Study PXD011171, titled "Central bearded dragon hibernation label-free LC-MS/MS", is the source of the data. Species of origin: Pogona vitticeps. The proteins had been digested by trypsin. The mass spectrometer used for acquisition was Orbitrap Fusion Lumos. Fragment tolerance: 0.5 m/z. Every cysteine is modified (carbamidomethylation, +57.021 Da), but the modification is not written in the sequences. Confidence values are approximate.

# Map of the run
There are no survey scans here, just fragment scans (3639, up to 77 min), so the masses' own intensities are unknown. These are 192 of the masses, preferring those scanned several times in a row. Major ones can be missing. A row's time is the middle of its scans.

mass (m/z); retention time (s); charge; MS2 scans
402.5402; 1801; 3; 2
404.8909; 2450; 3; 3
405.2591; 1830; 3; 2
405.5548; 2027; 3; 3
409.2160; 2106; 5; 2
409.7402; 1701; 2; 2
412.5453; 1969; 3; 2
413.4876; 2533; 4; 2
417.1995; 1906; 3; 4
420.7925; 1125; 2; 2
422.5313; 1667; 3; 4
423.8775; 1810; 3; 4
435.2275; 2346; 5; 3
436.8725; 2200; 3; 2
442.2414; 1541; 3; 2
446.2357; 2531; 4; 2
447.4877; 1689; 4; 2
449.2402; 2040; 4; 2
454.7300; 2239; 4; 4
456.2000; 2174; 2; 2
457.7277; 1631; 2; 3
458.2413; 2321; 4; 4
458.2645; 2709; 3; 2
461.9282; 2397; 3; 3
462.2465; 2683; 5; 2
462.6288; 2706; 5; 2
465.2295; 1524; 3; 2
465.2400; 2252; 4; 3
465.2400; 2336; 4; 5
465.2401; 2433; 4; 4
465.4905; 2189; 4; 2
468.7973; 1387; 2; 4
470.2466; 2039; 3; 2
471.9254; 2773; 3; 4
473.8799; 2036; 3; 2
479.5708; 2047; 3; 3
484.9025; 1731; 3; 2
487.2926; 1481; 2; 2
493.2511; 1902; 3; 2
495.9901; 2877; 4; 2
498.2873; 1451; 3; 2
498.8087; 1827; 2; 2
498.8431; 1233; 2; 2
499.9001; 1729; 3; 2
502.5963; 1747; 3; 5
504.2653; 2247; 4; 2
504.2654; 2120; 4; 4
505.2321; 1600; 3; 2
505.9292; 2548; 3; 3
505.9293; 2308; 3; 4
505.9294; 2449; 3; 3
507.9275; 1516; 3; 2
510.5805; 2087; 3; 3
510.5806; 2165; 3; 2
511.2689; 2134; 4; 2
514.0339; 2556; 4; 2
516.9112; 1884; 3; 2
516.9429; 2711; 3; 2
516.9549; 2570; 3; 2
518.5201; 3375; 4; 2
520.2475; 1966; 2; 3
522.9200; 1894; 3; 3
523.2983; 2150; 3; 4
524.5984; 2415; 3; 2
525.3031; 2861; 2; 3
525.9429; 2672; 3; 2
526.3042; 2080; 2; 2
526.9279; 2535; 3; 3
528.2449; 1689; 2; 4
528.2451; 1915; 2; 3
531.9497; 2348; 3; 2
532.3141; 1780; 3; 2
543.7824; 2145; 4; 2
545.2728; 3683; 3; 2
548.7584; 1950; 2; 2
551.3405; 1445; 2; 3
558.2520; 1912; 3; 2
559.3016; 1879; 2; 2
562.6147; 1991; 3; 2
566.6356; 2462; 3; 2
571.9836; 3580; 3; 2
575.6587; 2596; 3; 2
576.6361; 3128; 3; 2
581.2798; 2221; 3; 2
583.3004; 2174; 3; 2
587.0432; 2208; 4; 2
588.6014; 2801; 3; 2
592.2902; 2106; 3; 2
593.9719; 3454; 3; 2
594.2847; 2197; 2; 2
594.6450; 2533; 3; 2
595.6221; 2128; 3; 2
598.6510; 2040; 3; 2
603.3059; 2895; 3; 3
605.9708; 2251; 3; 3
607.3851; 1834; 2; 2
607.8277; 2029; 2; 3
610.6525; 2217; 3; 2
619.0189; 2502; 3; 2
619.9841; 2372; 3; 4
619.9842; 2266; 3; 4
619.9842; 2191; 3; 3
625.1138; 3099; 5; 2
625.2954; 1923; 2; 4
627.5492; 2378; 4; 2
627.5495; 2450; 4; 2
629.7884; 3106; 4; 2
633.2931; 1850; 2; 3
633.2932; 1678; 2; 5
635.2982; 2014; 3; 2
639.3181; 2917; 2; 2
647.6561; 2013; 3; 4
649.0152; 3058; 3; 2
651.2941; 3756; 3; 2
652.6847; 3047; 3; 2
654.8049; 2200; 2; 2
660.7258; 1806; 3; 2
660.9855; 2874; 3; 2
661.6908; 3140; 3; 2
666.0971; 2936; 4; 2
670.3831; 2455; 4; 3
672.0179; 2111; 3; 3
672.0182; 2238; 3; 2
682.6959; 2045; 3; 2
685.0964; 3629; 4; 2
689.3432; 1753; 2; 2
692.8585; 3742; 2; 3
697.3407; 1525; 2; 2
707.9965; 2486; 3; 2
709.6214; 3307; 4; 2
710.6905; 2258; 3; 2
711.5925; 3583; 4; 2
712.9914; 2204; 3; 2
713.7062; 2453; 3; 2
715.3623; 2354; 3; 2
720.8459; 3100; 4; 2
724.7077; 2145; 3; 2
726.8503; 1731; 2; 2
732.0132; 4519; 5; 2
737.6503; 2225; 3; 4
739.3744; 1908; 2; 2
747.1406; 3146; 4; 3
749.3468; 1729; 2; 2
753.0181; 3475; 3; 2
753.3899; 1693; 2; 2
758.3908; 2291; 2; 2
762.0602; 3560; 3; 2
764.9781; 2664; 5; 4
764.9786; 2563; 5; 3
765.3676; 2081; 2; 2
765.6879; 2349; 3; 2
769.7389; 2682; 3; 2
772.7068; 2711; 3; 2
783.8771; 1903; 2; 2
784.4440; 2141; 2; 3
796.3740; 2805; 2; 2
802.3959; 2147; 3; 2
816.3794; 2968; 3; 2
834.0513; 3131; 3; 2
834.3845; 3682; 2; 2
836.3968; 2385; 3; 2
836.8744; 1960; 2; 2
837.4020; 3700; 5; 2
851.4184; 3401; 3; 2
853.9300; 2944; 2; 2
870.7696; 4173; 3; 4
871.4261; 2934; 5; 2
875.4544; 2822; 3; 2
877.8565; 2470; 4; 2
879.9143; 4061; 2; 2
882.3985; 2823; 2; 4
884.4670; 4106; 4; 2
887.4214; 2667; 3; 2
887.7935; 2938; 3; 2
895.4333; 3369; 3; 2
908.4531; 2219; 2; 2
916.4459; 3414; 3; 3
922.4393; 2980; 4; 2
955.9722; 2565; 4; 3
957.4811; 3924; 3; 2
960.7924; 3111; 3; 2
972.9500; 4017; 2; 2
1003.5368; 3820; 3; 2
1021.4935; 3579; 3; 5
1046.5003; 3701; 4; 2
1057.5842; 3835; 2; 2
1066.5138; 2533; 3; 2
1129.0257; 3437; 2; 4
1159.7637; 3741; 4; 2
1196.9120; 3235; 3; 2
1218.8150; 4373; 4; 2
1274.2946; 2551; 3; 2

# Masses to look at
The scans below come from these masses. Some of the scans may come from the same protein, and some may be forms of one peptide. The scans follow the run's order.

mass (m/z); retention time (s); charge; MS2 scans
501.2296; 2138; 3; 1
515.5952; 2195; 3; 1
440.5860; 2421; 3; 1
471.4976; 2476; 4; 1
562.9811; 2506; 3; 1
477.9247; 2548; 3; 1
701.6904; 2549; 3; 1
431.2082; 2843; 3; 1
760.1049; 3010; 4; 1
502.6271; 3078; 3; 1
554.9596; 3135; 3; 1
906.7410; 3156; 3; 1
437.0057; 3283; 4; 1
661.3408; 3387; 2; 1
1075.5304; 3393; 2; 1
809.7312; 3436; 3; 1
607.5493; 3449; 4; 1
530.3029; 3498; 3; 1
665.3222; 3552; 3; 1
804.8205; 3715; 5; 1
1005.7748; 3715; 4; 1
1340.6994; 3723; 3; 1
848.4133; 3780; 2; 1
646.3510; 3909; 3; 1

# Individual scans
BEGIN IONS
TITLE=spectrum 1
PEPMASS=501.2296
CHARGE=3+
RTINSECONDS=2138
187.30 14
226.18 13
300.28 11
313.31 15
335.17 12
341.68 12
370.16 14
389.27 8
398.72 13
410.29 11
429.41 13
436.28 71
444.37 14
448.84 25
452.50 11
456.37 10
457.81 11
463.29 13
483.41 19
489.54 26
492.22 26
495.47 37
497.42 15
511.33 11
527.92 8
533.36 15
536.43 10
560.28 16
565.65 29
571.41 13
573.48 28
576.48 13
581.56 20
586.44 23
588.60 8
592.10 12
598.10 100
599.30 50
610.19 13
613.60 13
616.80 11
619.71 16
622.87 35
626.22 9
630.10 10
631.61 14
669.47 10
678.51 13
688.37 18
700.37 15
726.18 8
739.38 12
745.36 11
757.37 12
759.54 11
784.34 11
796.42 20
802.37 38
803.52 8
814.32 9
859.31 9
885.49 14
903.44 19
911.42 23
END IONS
Sequence: KPSPYDGGTYTCR
Assignment confidence: confident, 99%
Protein: Myosin-binding protein C, slow-type isoform X1 (MYBPC1, A0A6J0U5T7)
Interpreted peaks: 335.17 = y2 | 436.28 = y3 | 599.30 = y4 | 300.28 = y4++ | 700.37 = y5 | 757.37 = y6 | 814.32 = y7 | 226.18 = b2 | 313.31 = b3 | 410.29 = b4 | 688.37 = b6 | 745.36 = b7 | 802.37 = b8 | 903.44 = b9 | 452.50 = b9++ | 885.49 = b9-H2O | 495.47 = p-H2O+++ | 803.52 = b8 13C

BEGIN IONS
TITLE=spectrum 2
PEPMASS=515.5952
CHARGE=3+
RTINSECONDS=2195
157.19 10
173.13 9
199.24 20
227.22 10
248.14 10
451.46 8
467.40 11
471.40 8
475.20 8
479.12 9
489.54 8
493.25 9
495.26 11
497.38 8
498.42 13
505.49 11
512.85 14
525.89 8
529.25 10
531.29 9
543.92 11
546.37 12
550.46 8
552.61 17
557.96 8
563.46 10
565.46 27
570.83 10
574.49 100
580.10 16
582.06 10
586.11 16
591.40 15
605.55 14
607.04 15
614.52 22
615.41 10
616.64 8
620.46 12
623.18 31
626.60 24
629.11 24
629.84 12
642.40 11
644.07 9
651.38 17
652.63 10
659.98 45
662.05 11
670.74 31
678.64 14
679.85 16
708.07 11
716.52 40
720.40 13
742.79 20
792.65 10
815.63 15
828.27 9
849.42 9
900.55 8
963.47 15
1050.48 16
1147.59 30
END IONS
Sequence: ILGNPSNEEMNAKK
Assignment confidence: confident, 99%
Protein: Calglandulin (MYL1, A0A6J0SRC1)
Interpreted peaks: 591.40 = y5 | 720.40 = y6 | 849.42 = y7 | 963.47 = y8 | 1050.48 = y9 | 525.89 = y9++ | 1147.59 = y10 | 574.49 = y10++ | 659.98 = y12++ | 716.52 = y13++ | 227.22 = b2 | 495.26 = b5 | 199.24 = a2

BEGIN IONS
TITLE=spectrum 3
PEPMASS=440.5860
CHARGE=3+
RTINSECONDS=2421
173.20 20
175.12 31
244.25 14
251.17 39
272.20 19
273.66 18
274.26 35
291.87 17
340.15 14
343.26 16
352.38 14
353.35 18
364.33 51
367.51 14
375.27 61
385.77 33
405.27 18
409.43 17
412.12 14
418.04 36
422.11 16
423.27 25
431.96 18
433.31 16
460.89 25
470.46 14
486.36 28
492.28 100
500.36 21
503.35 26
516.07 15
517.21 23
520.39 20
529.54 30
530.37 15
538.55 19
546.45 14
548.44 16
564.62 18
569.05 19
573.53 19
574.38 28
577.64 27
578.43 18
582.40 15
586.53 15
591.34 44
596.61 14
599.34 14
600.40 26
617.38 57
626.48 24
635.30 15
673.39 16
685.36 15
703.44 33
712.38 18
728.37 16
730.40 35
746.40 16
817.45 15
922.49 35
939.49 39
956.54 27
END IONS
Sequence: ILHPLENQTVR
Assignment confidence: confident, 99%
Protein: Myosin-binding protein C, slow-type isoform X1 (MYBPC1, A0A6J0U5T7)
Interpreted peaks: 175.12 = y1 | 274.26 = y2 | 375.27 = y3 | 503.35 = y4 | 617.38 = y5 | 746.40 = y6 | 956.54 = y8 | 364.33 = b3 | 574.38 = b5 | 703.44 = b6 | 352.38 = b6++ | 817.45 = b7 | 409.43 = b7++ | 573.53 = b10++ | 343.26 = b6-H2O++ | 433.31 = a4

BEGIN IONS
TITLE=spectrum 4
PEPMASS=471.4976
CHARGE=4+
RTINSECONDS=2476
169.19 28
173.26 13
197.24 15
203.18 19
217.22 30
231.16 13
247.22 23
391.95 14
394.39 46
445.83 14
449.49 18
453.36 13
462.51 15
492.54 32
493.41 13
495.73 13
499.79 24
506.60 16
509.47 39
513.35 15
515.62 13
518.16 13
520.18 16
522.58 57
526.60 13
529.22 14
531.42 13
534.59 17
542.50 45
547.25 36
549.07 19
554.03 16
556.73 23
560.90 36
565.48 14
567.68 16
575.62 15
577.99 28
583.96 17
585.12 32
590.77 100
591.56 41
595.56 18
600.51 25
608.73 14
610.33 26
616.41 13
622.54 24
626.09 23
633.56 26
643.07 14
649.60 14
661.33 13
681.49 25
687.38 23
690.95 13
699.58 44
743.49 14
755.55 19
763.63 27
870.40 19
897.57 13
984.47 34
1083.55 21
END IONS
Sequence: IMLKNEAGEDTAHVNIK
Assignment confidence: confident, 99%
Protein: Myosin-binding protein C, slow-type isoform X1 (MYBPC1, A0A6J0U5T7)
Interpreted peaks: 610.33 = y5 | 681.49 = y6 | 897.57 = y8 | 449.49 = y8++ | 1083.55 = y10 | 542.50 = y10++ | 577.99 = y11++ | 699.58 = y13++ | 763.63 = y14++ | 509.47 = y14+++ | 547.25 = y15+++ | 590.77 = y16+++ | 600.51 = b5 | 755.55 = b14++ | 217.22 = a2 | 391.95 = y7++ or b7-H2O++

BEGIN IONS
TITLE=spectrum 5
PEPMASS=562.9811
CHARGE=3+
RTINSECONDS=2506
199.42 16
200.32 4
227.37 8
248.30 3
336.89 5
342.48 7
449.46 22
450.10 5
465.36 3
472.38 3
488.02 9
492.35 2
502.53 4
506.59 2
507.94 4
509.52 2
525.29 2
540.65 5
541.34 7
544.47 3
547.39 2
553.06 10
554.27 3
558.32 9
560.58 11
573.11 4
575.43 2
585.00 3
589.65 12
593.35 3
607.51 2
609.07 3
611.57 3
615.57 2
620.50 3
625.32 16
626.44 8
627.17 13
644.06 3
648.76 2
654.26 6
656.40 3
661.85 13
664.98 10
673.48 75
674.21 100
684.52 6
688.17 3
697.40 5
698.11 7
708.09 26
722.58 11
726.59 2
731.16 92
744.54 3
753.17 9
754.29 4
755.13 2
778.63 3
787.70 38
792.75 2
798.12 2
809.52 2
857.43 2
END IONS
Sequence: ILDPAYQVDKGGRVR
Assignment confidence: confident, 99%
Protein: Myosin-binding protein C, slow-type isoform X1 (MYBPC1, A0A6J0U5T7)
Interpreted peaks: 544.47 = y5 | 589.65 = y10++ | 625.32 = y11++ | 449.46 = y12+++ | 731.16 = y13++ | 488.02 = y13+++ | 227.37 = b2 | 342.48 = b3 | 199.42 = a2 | 673.48 = b6 or y12++ | 787.70 = y7 or y14++

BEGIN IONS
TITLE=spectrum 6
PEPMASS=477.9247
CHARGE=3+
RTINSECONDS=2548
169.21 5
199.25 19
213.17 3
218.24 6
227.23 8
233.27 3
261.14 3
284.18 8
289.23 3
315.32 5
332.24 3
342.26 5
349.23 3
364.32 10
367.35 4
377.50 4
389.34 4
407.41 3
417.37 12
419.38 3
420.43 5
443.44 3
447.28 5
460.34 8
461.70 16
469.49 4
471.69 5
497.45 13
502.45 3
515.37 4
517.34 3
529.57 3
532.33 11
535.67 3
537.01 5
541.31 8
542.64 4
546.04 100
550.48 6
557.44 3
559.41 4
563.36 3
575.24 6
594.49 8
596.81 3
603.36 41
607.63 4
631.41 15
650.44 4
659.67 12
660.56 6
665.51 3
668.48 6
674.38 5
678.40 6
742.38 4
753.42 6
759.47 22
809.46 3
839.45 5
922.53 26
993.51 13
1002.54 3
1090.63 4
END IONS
Compared with scan 5, this peptide measures about 255.17 Da lighter. Recurring here: that scan's b2 and b3. Moved by the same mass, divided by the ion's charge: that scan's y5 to 289.23 (y3 here), y10++ to 461.70 (y8++ here), y11++ to 497.45 (y9++ here), y12+++ to 364.32 (y10+++ here), y13++ to 603.36 (y11++ here).
Sequence: ILDPAYQVDKGGR
Assignment confidence: confident, 99%
Protein: Myosin-binding protein C, slow-type isoform X1 (MYBPC1, A0A6J0U5T7)
Interpreted peaks: 289.23 = y3 | 417.37 = y4 | 532.33 = y5 | 631.41 = y6 | 759.47 = y7 | 922.53 = y8 | 461.70 = y8++ | 993.51 = y9 | 497.45 = y9++ | 1090.63 = y10 | 546.04 = y10++ | 364.32 = y10+++ | 603.36 = y11++ | 659.67 = y12++ | 227.23 = b2 | 342.26 = b3 | 199.25 = a2

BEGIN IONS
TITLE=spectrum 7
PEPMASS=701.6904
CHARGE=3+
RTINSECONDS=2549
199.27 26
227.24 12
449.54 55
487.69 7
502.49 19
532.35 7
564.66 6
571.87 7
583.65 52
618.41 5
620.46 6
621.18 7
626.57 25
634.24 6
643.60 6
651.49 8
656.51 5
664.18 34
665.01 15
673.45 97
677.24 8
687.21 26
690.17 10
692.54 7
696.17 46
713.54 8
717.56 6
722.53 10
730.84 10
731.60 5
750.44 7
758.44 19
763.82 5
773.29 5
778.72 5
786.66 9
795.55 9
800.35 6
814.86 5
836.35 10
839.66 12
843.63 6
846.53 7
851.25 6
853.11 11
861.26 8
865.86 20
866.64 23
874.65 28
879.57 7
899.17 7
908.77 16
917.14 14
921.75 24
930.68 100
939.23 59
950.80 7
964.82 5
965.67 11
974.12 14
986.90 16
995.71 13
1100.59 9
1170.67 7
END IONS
Sequence: LIEGTEDWRPRTGTTQSR
Assignment confidence: confident, 99%
Protein: PDZ and LIM domain protein 7 (PDLIM7, A0ABM5FKV2)
Interpreted peaks: 750.44 = y7 | 502.49 = y9++ | 673.45 = y11++ | 449.54 = y11+++ | 730.84 = y12++ | 487.69 = y12+++ | 795.55 = y13++ | 874.65 = y15++ | 583.65 = y15+++ | 939.23 = y16++ | 626.57 = y16+++ | 995.71 = y17++ | 664.18 = y17+++ | 227.24 = b2 | 758.44 = b7 | 1100.59 = b9 | 677.24 = b11++ | 921.75 = b16++ | 199.27 = a2

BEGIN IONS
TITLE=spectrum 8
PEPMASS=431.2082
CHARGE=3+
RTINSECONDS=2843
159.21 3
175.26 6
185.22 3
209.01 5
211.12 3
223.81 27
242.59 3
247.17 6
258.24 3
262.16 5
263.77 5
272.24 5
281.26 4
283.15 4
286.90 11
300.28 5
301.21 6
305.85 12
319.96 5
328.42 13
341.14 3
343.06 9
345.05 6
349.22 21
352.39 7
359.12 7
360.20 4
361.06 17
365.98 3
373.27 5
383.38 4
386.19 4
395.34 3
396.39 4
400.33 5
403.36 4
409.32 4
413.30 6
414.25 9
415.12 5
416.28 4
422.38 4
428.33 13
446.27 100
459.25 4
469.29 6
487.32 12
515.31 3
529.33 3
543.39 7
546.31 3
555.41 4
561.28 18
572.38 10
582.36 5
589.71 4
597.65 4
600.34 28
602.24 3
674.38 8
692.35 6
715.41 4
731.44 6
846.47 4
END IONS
Sequence: GDKWLMDPSSR
Assignment confidence: confident, 99%
Protein: Myosin-binding protein C, slow-type isoform X1 (MYBPC1, A0A6J0U5T7)
Interpreted peaks: 262.16 = y2 | 349.22 = y3 | 446.27 = y4 | 223.81 = y4++ | 561.28 = y5 | 281.26 = y5++ | 692.35 = y6 | 403.36 = y7++ | 301.21 = b3 | 487.32 = b4 | 600.34 = b5 | 731.44 = b6 | 846.47 = b7 | 428.33 = y4-H2O | 283.15 = b3-H2O | 469.29 = b4-H2O | 582.36 = b5-H2O | 572.38 = a5 | 159.21 = W immonium

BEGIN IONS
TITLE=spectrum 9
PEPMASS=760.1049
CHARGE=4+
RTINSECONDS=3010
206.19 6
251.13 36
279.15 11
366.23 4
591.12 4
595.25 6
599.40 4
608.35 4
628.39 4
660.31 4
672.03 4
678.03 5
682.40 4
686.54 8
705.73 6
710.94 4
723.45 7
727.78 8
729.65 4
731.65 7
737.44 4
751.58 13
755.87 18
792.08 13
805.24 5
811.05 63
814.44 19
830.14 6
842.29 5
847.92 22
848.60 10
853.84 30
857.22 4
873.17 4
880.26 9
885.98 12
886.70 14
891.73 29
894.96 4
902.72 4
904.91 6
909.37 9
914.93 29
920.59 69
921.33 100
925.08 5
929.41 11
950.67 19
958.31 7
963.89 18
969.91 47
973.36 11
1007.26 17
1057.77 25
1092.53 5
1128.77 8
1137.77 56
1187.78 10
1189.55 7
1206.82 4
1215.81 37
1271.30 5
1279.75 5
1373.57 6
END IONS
Sequence: MFSNQGVCTLEIRKPSPYDGGTYTCR
Assignment confidence: confident, 99%
Protein: Myosin-binding protein C, slow-type isoform X1 (MYBPC1, A0A6J0U5T7)
Interpreted peaks: 599.40 = y4 | 814.44 = y7 | 929.41 = y8 | 1092.53 = y9 | 1189.55 = y10 | 595.25 = y10++ | 1373.57 = y12 | 751.58 = y13++ | 885.98 = y15++ | 950.67 = y16++ | 1007.26 = y17++ | 1057.77 = y18++ | 1137.77 = y19++ | 792.08 = y20+++ | 1215.81 = y21++ | 811.05 = y21+++ | 1279.75 = y22++ | 853.84 = y22+++ | 891.73 = y23+++ | 920.59 = y24+++ | 969.91 = y25+++ | 279.15 = b2 | 366.23 = b3 | 608.35 = b5 | 925.08 = b16++ | 973.36 = b17++ | 682.40 = y5-H2O | 251.13 = a2 | 755.87 = p-H2O++++

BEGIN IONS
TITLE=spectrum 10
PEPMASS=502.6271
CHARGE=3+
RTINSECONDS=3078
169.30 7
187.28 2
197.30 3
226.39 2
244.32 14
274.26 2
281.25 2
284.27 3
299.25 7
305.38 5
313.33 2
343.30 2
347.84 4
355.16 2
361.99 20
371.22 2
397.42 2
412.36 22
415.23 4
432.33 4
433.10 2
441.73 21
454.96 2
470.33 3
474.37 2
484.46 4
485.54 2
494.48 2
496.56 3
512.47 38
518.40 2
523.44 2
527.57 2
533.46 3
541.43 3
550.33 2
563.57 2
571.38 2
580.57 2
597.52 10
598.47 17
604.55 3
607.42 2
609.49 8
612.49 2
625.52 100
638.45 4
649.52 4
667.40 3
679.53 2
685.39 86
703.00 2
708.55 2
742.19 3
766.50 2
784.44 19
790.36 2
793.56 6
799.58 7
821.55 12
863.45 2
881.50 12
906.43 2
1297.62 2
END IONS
Sequence: LRLEIPVSGEPAPK
Assignment confidence: confident, 99%
Protein: Myosin-binding protein C, slow-type isoform X1 (MYBPC1, A0A6J0U5T7)
Interpreted peaks: 244.32 = y2 | 412.36 = y4 | 541.43 = y5 | 598.47 = y6 | 685.39 = y7 | 784.44 = y8 | 881.50 = y9 | 441.73 = y9++ | 512.47 = b4 | 625.52 = b5 | 313.33 = b5++ | 361.99 = b6++ | 821.55 = b7 | 523.44 = y5-H2O | 667.40 = y7-H2O | 766.50 = y8-H2O | 432.33 = y9-H2O++ | 484.46 = a4 | 597.52 = a5

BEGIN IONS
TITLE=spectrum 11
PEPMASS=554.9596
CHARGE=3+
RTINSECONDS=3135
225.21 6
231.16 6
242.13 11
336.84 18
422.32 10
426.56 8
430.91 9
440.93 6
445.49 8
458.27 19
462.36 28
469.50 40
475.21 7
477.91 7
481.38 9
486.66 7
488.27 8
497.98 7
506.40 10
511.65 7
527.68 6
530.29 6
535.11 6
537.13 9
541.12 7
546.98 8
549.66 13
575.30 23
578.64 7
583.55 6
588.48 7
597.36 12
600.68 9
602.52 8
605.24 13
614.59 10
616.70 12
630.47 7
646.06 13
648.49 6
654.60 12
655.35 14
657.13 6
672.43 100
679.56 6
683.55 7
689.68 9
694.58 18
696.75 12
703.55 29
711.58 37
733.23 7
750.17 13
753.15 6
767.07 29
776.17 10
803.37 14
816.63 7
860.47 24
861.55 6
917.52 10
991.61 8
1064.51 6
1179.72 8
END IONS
Sequence: LQGGKDFNMPLSISR
Assignment confidence: confident, 99%
Protein: PDZ and LIM domain protein 7 (PDLIM7, A0ABM5FKV2)
Interpreted peaks: 462.36 = y4 | 575.30 = y5 | 672.43 = y6 | 336.84 = y6++ | 803.37 = y7 | 917.52 = y8 | 1064.51 = y9 | 1179.72 = y10 | 654.60 = y11++ | 711.58 = y13++ | 242.13 = b2 | 860.47 = b8 | 430.91 = b8++ | 991.61 = b9 | 655.35 = y6-NH3 | 225.21 = b2-NH3 | 861.55 = b8 13C

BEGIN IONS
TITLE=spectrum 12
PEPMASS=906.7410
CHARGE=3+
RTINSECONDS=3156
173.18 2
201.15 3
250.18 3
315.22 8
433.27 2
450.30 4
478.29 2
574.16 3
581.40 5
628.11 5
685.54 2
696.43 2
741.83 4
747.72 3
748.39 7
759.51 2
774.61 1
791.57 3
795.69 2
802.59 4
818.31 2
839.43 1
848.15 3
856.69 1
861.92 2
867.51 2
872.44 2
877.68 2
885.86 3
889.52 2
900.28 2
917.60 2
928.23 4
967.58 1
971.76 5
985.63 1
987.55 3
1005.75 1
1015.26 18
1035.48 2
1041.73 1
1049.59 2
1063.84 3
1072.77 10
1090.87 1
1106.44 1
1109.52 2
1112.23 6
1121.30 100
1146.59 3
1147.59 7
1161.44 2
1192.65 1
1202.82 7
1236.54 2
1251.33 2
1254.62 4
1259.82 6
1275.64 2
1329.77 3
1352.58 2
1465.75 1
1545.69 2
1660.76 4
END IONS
Sequence: AENYPDSSCLVIDSAERDDSGVYR
Assignment confidence: probable, 90%
Protein: Myosin-binding protein C, slow-type isoform X1 (MYBPC1, A0A6J0U5T7)
Interpreted peaks: 581.40 = y5 | 696.43 = y6 | 1254.62 = y11 | 628.11 = y11++ | 791.57 = y14++ | 848.15 = y15++ | 928.23 = y16++ | 971.76 = y17++ | 1015.26 = y18++ | 1072.77 = y19++ | 1121.30 = y20++ | 1202.82 = y21++ | 1259.82 = y22++ | 201.15 = b2 | 315.22 = b3 | 1112.23 = y20-H2O++ | 450.30 = a4 | 1109.52 = a10

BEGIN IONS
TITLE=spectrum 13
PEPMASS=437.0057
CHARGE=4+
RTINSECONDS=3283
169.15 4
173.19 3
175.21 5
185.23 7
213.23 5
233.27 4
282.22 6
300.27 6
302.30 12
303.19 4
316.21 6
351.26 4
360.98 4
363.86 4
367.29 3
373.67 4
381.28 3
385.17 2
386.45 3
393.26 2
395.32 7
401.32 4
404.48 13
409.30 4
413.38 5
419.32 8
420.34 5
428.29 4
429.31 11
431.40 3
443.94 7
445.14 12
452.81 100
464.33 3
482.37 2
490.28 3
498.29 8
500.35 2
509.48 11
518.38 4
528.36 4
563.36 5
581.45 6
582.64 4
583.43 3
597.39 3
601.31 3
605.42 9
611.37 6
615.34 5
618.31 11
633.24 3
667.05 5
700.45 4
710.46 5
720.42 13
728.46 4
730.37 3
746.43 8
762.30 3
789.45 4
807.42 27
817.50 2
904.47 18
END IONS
Sequence: LVSLPAFLPSDSSKKR
Assignment confidence: confident, 99%
Protein: PDZ and LIM domain protein 7 (PDLIM7, A0ABM5FKV2)
Interpreted peaks: 175.21 = y1 | 431.40 = y3 | 518.38 = y4 | 605.42 = y5 | 720.42 = y6 | 807.42 = y7 | 404.48 = y7++ | 904.47 = y8 | 452.81 = y8++ | 302.30 = y8+++ | 509.48 = y9++ | 618.31 = y11++ | 667.05 = y12++ | 445.14 = y12+++ | 213.23 = b2 | 300.27 = b3 | 581.45 = b6 | 728.46 = b7 | 789.45 = y7-H2O | 282.22 = b3-H2O | 395.32 = b4-H2O | 563.36 = b6-H2O | 710.46 = b7-H2O | 185.23 = a2

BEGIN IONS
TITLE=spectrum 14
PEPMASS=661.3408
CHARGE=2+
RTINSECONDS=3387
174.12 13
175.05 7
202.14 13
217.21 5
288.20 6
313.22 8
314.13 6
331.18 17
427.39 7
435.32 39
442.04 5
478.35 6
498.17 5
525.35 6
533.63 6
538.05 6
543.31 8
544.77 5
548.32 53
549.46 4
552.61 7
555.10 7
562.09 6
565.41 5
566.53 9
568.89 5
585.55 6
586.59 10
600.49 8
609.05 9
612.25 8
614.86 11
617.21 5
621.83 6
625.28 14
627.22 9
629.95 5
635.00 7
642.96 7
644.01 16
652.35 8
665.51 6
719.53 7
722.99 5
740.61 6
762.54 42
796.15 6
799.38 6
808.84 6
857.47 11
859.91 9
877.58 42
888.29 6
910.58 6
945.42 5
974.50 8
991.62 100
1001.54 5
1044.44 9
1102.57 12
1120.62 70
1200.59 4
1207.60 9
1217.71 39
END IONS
Sequence: NSENDTIIFIR
Assignment confidence: confident, 99%
Protein: Myosin-binding protein C, slow-type isoform X1 (MYBPC1, A0A6J0U5T7)
Interpreted peaks: 288.20 = y2 | 435.32 = y3 | 548.32 = y4 | 762.54 = y6 | 877.58 = y7 | 991.62 = y8 | 1120.62 = y9 | 1207.60 = y10 | 202.14 = b2 | 331.18 = b3 | 974.50 = y8-NH3 | 1102.57 = y9-H2O | 313.22 = b3-H2O | 543.31 = b5-NH3 | 174.12 = a2 | 652.35 = p-H2O++ | 549.46 = y4 13C

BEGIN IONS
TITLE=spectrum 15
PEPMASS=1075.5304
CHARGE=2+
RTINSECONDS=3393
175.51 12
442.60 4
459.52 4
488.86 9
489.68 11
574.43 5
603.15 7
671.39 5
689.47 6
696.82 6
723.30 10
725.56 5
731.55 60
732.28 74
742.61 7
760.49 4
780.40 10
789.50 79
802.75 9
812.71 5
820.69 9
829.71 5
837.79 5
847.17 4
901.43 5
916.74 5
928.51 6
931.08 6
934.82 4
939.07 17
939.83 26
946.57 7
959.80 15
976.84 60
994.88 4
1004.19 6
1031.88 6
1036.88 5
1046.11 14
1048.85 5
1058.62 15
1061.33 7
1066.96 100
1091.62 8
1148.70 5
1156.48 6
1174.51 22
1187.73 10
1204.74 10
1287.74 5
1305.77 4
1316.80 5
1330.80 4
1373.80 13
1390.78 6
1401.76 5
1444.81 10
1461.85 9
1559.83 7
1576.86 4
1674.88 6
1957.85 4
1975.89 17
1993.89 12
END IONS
Sequence: SGEGQDDAGELDFSGLLKRR
Assignment confidence: confident, 99%
Protein: Myosin-binding protein C, slow-type isoform X1 (MYBPC1, A0A6J0U5T7)
Interpreted peaks: 175.51 = y1 | 459.52 = y3 | 742.61 = y6 | 829.71 = y7 | 976.84 = y8 | 1091.62 = y9 | 1204.74 = y10 | 603.15 = y10++ | 1390.78 = y12 | 1461.85 = y13 | 731.55 = y13++ | 1576.86 = y14 | 939.07 = y17++ | 574.43 = b6 | 689.47 = b7 | 760.49 = b8 | 946.57 = b10 | 1174.51 = b12 | 1975.89 = b19 | 725.56 = y6-NH3 | 812.71 = y7-NH3 | 959.80 = y8-NH3 | 1187.73 = y10-NH3 | 1316.80 = y11-NH3 | 1373.80 = y12-NH3 | 1444.81 = y13-NH3 | 1559.83 = y14-NH3 | 671.39 = b7-H2O | 928.51 = b10-H2O | 1156.48 = b12-H2O | 1957.85 = b19-H2O | 732.28 = a8 | 780.40 = y14-H2O++ or y14-NH3++ | 1066.96 = p-H2O++

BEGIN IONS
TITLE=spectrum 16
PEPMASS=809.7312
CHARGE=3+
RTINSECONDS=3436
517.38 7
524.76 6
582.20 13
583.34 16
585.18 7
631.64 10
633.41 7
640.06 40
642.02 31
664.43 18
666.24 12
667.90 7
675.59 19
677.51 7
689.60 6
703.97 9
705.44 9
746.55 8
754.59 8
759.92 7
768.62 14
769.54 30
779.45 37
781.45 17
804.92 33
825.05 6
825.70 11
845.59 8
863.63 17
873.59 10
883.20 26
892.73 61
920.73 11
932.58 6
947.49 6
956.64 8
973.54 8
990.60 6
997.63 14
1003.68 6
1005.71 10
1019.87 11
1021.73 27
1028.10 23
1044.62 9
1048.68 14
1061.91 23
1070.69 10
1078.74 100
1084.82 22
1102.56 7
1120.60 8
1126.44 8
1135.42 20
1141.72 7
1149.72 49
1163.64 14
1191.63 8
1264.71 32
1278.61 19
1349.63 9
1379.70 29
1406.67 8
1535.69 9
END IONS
Sequence: SAFKRSGEGQDDAGELDFSGLLK
Assignment confidence: confident, 99%
Protein: Myosin-binding protein C, slow-type isoform X1 (MYBPC1, A0A6J0U5T7)
Interpreted peaks: 517.38 = y5 | 664.43 = y6 | 779.45 = y7 | 892.73 = y8 | 1021.73 = y9 | 1078.74 = y10 | 1149.72 = y11 | 1264.71 = y12 | 1379.70 = y13 | 754.59 = y14++ | 997.63 = y19++ | 1061.91 = y20++ | 1135.42 = y21++ | 677.51 = b6 | 863.63 = b8 | 920.73 = b9 | 1048.68 = b10 | 524.76 = b10++ | 1163.64 = b11 | 582.20 = b11++ | 1278.61 = b12 | 640.06 = b12++ | 1349.63 = b13 | 675.59 = b13++ | 1406.67 = b14 | 703.97 = b14++ | 1535.69 = b15 | 768.62 = b15++ | 825.05 = b16++ | 1028.10 = b20++ | 1084.82 = b21++ | 1003.68 = y9-H2O | 845.59 = b8-H2O | 873.59 = b17-H2O++ | 990.60 = b19-H2O++

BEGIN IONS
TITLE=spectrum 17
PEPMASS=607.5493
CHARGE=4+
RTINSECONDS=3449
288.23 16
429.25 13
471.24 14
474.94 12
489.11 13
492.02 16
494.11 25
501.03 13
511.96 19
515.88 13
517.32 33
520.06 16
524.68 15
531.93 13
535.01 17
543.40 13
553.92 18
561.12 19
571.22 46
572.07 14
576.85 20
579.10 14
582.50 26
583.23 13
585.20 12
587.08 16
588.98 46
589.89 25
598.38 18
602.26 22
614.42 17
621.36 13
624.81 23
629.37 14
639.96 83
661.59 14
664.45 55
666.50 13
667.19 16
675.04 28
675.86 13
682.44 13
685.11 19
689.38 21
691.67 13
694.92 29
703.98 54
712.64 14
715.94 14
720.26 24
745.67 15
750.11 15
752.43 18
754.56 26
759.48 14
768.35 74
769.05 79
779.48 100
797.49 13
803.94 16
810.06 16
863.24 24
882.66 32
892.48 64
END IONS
Same neutral mass as scan 16, at another charge and at about the same time. Recurring here: that scan's b12++, b14++, b15++, y5, y6, y7, y8 and y14++.
Sequence: SAFKRSGEGQDDAGELDFSGLLK
Assignment confidence: confident, 99%
Protein: Myosin-binding protein C, slow-type isoform X1 (MYBPC1, A0A6J0U5T7)
Interpreted peaks: 517.32 = y5 | 664.45 = y6 | 779.48 = y7 | 892.48 = y8 | 754.56 = y14++ | 582.50 = b11++ | 639.96 = b12++ | 703.98 = b14++ | 768.35 = b15++ | 882.66 = b17++ | 588.98 = b17+++

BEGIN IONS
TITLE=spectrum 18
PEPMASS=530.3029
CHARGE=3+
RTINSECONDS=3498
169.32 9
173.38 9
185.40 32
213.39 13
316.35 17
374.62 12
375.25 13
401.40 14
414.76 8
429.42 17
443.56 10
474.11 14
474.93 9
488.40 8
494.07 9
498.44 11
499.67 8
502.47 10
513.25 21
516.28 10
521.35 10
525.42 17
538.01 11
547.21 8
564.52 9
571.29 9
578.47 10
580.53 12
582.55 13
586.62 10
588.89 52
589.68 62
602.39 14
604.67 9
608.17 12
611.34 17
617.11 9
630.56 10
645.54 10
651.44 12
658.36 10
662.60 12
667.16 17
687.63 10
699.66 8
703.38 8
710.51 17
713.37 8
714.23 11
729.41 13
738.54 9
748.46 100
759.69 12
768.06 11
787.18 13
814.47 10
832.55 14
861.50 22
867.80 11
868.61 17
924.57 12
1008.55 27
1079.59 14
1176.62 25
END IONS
Against scan 13, this peptide measures about 156.11 Da lighter. Moved by the same mass, divided by the ion's charge: scan 13's y7 to 651.44 (y6 here), y8 to 748.46 (y7 here), y12++ to 588.89 (y11++ here).
Sequence: LVSLPAFLPSDSSKK
Assignment confidence: confident, 99%
Protein: PDZ and LIM domain protein 7 (PDLIM7, A0ABM5FKV2)
Interpreted peaks: 651.44 = y6 | 748.46 = y7 | 861.50 = y8 | 1008.55 = y9 | 1079.59 = y10 | 1176.62 = y11 | 588.89 = y11++ | 645.54 = y12++ | 738.54 = y14++ | 513.25 = b10++ | 547.21 = y5-NH3

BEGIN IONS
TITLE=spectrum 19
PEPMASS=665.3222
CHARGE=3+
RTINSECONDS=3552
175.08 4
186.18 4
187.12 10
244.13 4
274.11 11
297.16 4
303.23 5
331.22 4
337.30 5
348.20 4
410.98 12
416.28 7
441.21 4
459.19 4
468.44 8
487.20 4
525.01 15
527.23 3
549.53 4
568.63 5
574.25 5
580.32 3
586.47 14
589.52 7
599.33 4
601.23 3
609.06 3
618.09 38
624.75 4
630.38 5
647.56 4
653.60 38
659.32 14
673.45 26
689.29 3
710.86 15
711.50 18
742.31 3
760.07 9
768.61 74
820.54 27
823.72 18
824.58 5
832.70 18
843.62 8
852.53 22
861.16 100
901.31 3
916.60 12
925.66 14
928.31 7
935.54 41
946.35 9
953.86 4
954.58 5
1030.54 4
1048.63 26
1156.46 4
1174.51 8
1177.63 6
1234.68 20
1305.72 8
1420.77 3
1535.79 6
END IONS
Against scan 15, this peptide measures about 156.10 Da lighter. Shared peaks include that scan's b6, b7, b10, b12 and y1. Shifted by that mass: scan 15's y3 to 303.23 (y2 here), y6 to 586.47 (y5 here), y7 to 673.45 (y6 here), y8 to 820.54 (y7 here), y9 to 935.54 (y8 here).
Sequence: SGEGQDDAGELDFSGLLKR
Assignment confidence: confident, 99%
Protein: Myosin-binding protein C, slow-type isoform X1 (MYBPC1, A0A6J0U5T7)
Interpreted peaks: 175.08 = y1 | 303.23 = y2 | 416.28 = y3 | 586.47 = y5 | 673.45 = y6 | 337.30 = y6++ | 820.54 = y7 | 410.98 = y7++ | 935.54 = y8 | 1048.63 = y9 | 525.01 = y9++ | 1177.63 = y10 | 589.52 = y10++ | 1234.68 = y11 | 618.09 = y11++ | 1305.72 = y12 | 653.60 = y12++ | 1420.77 = y13 | 710.86 = y13++ | 1535.79 = y14 | 768.61 = y14++ | 832.70 = y15++ | 861.16 = y16++ | 925.66 = y17++ | 953.86 = y18++ | 274.11 = b3 | 331.22 = b4 | 459.19 = b5 | 574.25 = b6 | 689.29 = b7 | 946.35 = b10 | 1174.51 = b12 | 580.32 = y10-H2O++ | 916.60 = y17-H2O++ | 441.21 = b5-H2O | 742.31 = b8-H2O | 928.31 = b10-H2O | 1156.46 = b12-H2O | 659.32 = p-H2O+++

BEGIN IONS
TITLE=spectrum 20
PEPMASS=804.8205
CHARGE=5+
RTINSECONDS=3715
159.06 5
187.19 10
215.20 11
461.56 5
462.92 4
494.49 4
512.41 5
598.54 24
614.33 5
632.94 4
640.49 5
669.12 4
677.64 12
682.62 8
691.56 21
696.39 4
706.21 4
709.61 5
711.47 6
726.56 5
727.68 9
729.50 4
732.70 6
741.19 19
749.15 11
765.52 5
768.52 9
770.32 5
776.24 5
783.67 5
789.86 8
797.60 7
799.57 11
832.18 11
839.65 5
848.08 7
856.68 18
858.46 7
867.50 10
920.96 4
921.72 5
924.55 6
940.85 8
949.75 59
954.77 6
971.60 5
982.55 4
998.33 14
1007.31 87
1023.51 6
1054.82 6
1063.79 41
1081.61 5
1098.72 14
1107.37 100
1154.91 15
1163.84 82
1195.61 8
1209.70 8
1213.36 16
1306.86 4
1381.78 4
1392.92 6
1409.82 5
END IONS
Sequence: LTPGGKATQAGVGVGDWVLSIDGENTSSLTHIEAQNKIR
Assignment confidence: confident, 98%
Protein: PDZ and LIM domain protein 7 (PDLIM7, A0ABM5FKV2)
Interpreted peaks: 729.50 = y6 | 858.46 = y7 | 971.60 = y8 | 1209.70 = y10 | 749.15 = y13++ | 799.57 = y14++ | 856.68 = y15++ | 920.96 = y16++ | 949.75 = y17++ | 1007.31 = y18++ | 1063.79 = y19++ | 1107.37 = y20++ | 1163.84 = y21++ | 776.24 = y21+++ | 1213.36 = y22++ | 215.20 = b2 | 726.56 = b8 | 982.55 = b11 | 1081.61 = b12 | 848.08 = b18++ | 512.41 = y4-H2O | 711.47 = y6-H2O | 187.19 = a2 | 1381.78 = a16 | 1154.91 = b24++ or y21-H2O++ | 159.06 = W immonium

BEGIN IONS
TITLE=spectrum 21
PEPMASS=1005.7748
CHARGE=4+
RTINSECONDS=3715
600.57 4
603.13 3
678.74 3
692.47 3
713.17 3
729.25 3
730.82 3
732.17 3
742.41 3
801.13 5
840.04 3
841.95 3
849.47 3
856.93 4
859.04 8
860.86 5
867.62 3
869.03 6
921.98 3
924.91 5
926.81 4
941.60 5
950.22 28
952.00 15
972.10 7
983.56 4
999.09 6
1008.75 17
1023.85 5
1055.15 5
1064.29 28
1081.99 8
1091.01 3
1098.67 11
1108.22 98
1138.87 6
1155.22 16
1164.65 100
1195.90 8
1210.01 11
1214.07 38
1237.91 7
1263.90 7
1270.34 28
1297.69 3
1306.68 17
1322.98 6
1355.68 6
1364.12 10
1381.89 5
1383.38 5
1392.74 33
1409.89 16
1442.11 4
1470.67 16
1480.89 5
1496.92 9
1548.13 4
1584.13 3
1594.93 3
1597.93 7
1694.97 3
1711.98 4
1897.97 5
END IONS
Sequence: LTPGGKATQAGVGVGDWVLSIDGENTSSLTHIEAQNKIR
Assignment confidence: confident, 99%
Protein: PDZ and LIM domain protein 7 (PDLIM7, A0ABM5FKV2)
Interpreted peaks: 1210.01 = y10 | 1322.98 = y11 | 1496.92 = y13 | 1597.93 = y14 | 1711.98 = y15 | 1897.97 = y17 | 1364.12 = y24++ | 1442.11 = y26++ | 1470.67 = y27++ | 1584.13 = y30++ | 1138.87 = b13 | 1237.91 = b14 | 1164.65 = b35+++ | 1381.89 = a16 | 1409.89 = y12 or b16

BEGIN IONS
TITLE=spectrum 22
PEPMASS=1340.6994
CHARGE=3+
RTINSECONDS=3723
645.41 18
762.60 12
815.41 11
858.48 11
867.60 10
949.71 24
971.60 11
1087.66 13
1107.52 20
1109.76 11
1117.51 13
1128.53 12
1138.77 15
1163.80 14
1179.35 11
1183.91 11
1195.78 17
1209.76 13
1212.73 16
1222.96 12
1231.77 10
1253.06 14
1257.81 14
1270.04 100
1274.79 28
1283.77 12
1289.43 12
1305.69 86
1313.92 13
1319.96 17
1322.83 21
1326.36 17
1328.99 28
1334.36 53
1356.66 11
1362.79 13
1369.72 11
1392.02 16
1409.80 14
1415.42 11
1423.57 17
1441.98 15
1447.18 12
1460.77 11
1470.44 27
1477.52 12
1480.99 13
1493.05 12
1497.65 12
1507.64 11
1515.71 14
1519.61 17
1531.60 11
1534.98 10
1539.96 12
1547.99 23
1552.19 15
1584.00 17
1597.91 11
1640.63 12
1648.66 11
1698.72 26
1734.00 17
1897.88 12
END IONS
The same neutral mass as scan 21, in a different charge state and at about the same time. Recurring here: that scan's b13, y10, y11, y14, y17, y26++, y27++ and y30++.
Sequence: LTPGGKATQAGVGVGDWVLSIDGENTSSLTHIEAQNKIR
Assignment confidence: confident, 99%
Protein: PDZ and LIM domain protein 7 (PDLIM7, A0ABM5FKV2)
Interpreted peaks: 858.48 = y7 | 971.60 = y8 | 1209.76 = y10 | 1322.83 = y11 | 1597.91 = y14 | 1897.88 = y17 | 949.71 = y17++ | 1107.52 = y20++ | 1163.80 = y21++ | 1441.98 = y26++ | 1470.44 = y27++ | 1584.00 = y30++ | 1698.72 = y32++ | 1734.00 = y33++ | 1138.77 = b13 | 1409.80 = y12 or b16 | 1334.36 = p-H2O+++

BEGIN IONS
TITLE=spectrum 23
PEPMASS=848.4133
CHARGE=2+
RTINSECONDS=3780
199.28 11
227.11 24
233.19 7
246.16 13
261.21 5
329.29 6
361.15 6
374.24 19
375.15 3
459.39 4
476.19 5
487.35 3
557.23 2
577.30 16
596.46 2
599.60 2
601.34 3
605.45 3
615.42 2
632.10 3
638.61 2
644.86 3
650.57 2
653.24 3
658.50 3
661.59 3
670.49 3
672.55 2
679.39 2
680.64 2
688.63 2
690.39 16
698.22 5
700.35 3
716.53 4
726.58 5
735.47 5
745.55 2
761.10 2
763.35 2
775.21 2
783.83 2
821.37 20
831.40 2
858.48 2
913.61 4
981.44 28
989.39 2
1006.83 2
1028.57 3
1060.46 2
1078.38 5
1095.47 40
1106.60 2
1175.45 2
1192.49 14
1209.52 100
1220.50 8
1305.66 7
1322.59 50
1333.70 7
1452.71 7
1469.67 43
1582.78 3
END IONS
Sequence: ILFINNCMLTDDAR
Assignment confidence: confident, 99%
Protein: Myosin-binding protein C, slow-type isoform X1 (MYBPC1, A0A6J0U5T7)
Interpreted peaks: 246.16 = y2 | 361.15 = y3 | 476.19 = y4 | 577.30 = y5 | 690.39 = y6 | 821.37 = y7 | 981.44 = y8 | 1095.47 = y9 | 1209.52 = y10 | 605.45 = y10++ | 1322.59 = y11 | 1469.67 = y12 | 735.47 = y12++ | 1582.78 = y13 | 227.11 = b2 | 374.24 = b3 | 487.35 = b4 | 601.34 = b5 | 1220.50 = b10 | 1078.38 = y9-NH3 | 1192.49 = y10-NH3 | 1452.71 = y12-NH3 | 858.48 = b7-NH3 | 989.39 = b8-NH3 | 199.28 = a2 | 459.39 = a4 | 375.15 = b3 13C

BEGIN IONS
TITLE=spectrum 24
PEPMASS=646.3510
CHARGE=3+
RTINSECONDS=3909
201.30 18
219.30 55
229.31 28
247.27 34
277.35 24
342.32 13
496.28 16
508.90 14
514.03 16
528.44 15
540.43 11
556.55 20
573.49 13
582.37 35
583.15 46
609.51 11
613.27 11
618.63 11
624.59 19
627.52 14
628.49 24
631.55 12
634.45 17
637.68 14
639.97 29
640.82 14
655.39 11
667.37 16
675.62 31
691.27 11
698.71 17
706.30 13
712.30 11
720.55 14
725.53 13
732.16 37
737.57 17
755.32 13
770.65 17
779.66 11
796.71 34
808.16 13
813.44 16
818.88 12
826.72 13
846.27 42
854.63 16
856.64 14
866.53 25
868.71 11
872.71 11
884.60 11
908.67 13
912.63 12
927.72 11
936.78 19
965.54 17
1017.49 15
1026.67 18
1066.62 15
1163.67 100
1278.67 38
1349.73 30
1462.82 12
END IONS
Sequence: FVVELADPTVELKWYK
Assignment confidence: confident, 99%
Protein: Myosin-binding protein C, slow-type isoform X1 (MYBPC1, A0A6J0U5T7)
Interpreted peaks: 496.28 = y3 | 737.57 = y5 | 866.53 = y6 | 965.54 = y7 | 1066.62 = y8 | 1163.67 = y9 | 582.37 = y9++ | 1278.67 = y10 | 639.97 = y10++ | 1349.73 = y11 | 675.62 = y11++ | 1462.82 = y12 | 732.16 = y12++ | 796.71 = y13++ | 846.27 = y14++ | 247.27 = b2 | 573.49 = y9-H2O++ | 219.30 = a2

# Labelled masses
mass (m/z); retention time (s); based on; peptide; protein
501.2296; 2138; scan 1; KPSPYDGGTYTCR; MYBPC1
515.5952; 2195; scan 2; ILGNPSNEEMNAKK; MYL1
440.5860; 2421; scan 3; ILHPLENQTVR; MYBPC1
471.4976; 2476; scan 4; IMLKNEAGEDTAHVNIK; MYBPC1
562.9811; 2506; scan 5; ILDPAYQVDKGGRVR; MYBPC1
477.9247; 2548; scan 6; ILDPAYQVDKGGR; MYBPC1
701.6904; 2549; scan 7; LIEGTEDWRPRTGTTQSR; PDLIM7
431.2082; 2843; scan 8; GDKWLMDPSSR; MYBPC1
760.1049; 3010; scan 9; MFSNQGVCTLEIRKPSPYDGGTYTCR; MYBPC1
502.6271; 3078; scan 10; LRLEIPVSGEPAPK; MYBPC1
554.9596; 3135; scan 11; LQGGKDFNMPLSISR; PDLIM7
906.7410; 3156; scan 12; AENYPDSSCLVIDSAERDDSGVYR; MYBPC1
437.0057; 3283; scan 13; LVSLPAFLPSDSSKKR; PDLIM7
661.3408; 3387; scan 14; NSENDTIIFIR; MYBPC1
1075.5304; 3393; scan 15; SGEGQDDAGELDFSGLLKRR; MYBPC1
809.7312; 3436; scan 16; SAFKRSGEGQDDAGELDFSGLLK; MYBPC1
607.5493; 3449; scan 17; SAFKRSGEGQDDAGELDFSGLLK; MYBPC1
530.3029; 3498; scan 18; LVSLPAFLPSDSSKK; PDLIM7
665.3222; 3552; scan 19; SGEGQDDAGELDFSGLLKR; MYBPC1
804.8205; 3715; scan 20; LTPGGKATQAGVGVGDWVLSIDGENTSSLTHIEAQNKIR; PDLIM7
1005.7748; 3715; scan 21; LTPGGKATQAGVGVGDWVLSIDGENTSSLTHIEAQNKIR; PDLIM7
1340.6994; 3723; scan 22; LTPGGKATQAGVGVGDWVLSIDGENTSSLTHIEAQNKIR; PDLIM7
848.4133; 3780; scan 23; ILFINNCMLTDDAR; MYBPC1
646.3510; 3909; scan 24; FVVELADPTVELKWYK; MYBPC1

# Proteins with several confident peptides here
- Scans 1, 3, 4, 5, 6, 8, 9, 10, 12, 14, 15, 16, 17, 19, 23 and 24: 15 peptides of Myosin-binding protein C, slow-type isoform X1 (MYBPC1, A0A6J0U5T7). These scans cover residues 223-247, 307-337, 358-371, 485-495, 593-606, 612-622, 625-665, 961-971 and 1167-1192 of its 1243 residues.
- Scans 7, 11, 13, 18, 20, 21 and 22: 5 peptides of PDZ and LIM domain protein 7 (PDLIM7, A0ABM5FKV2). These scans cover residues 21-74 and 194-227 of its 520 residues.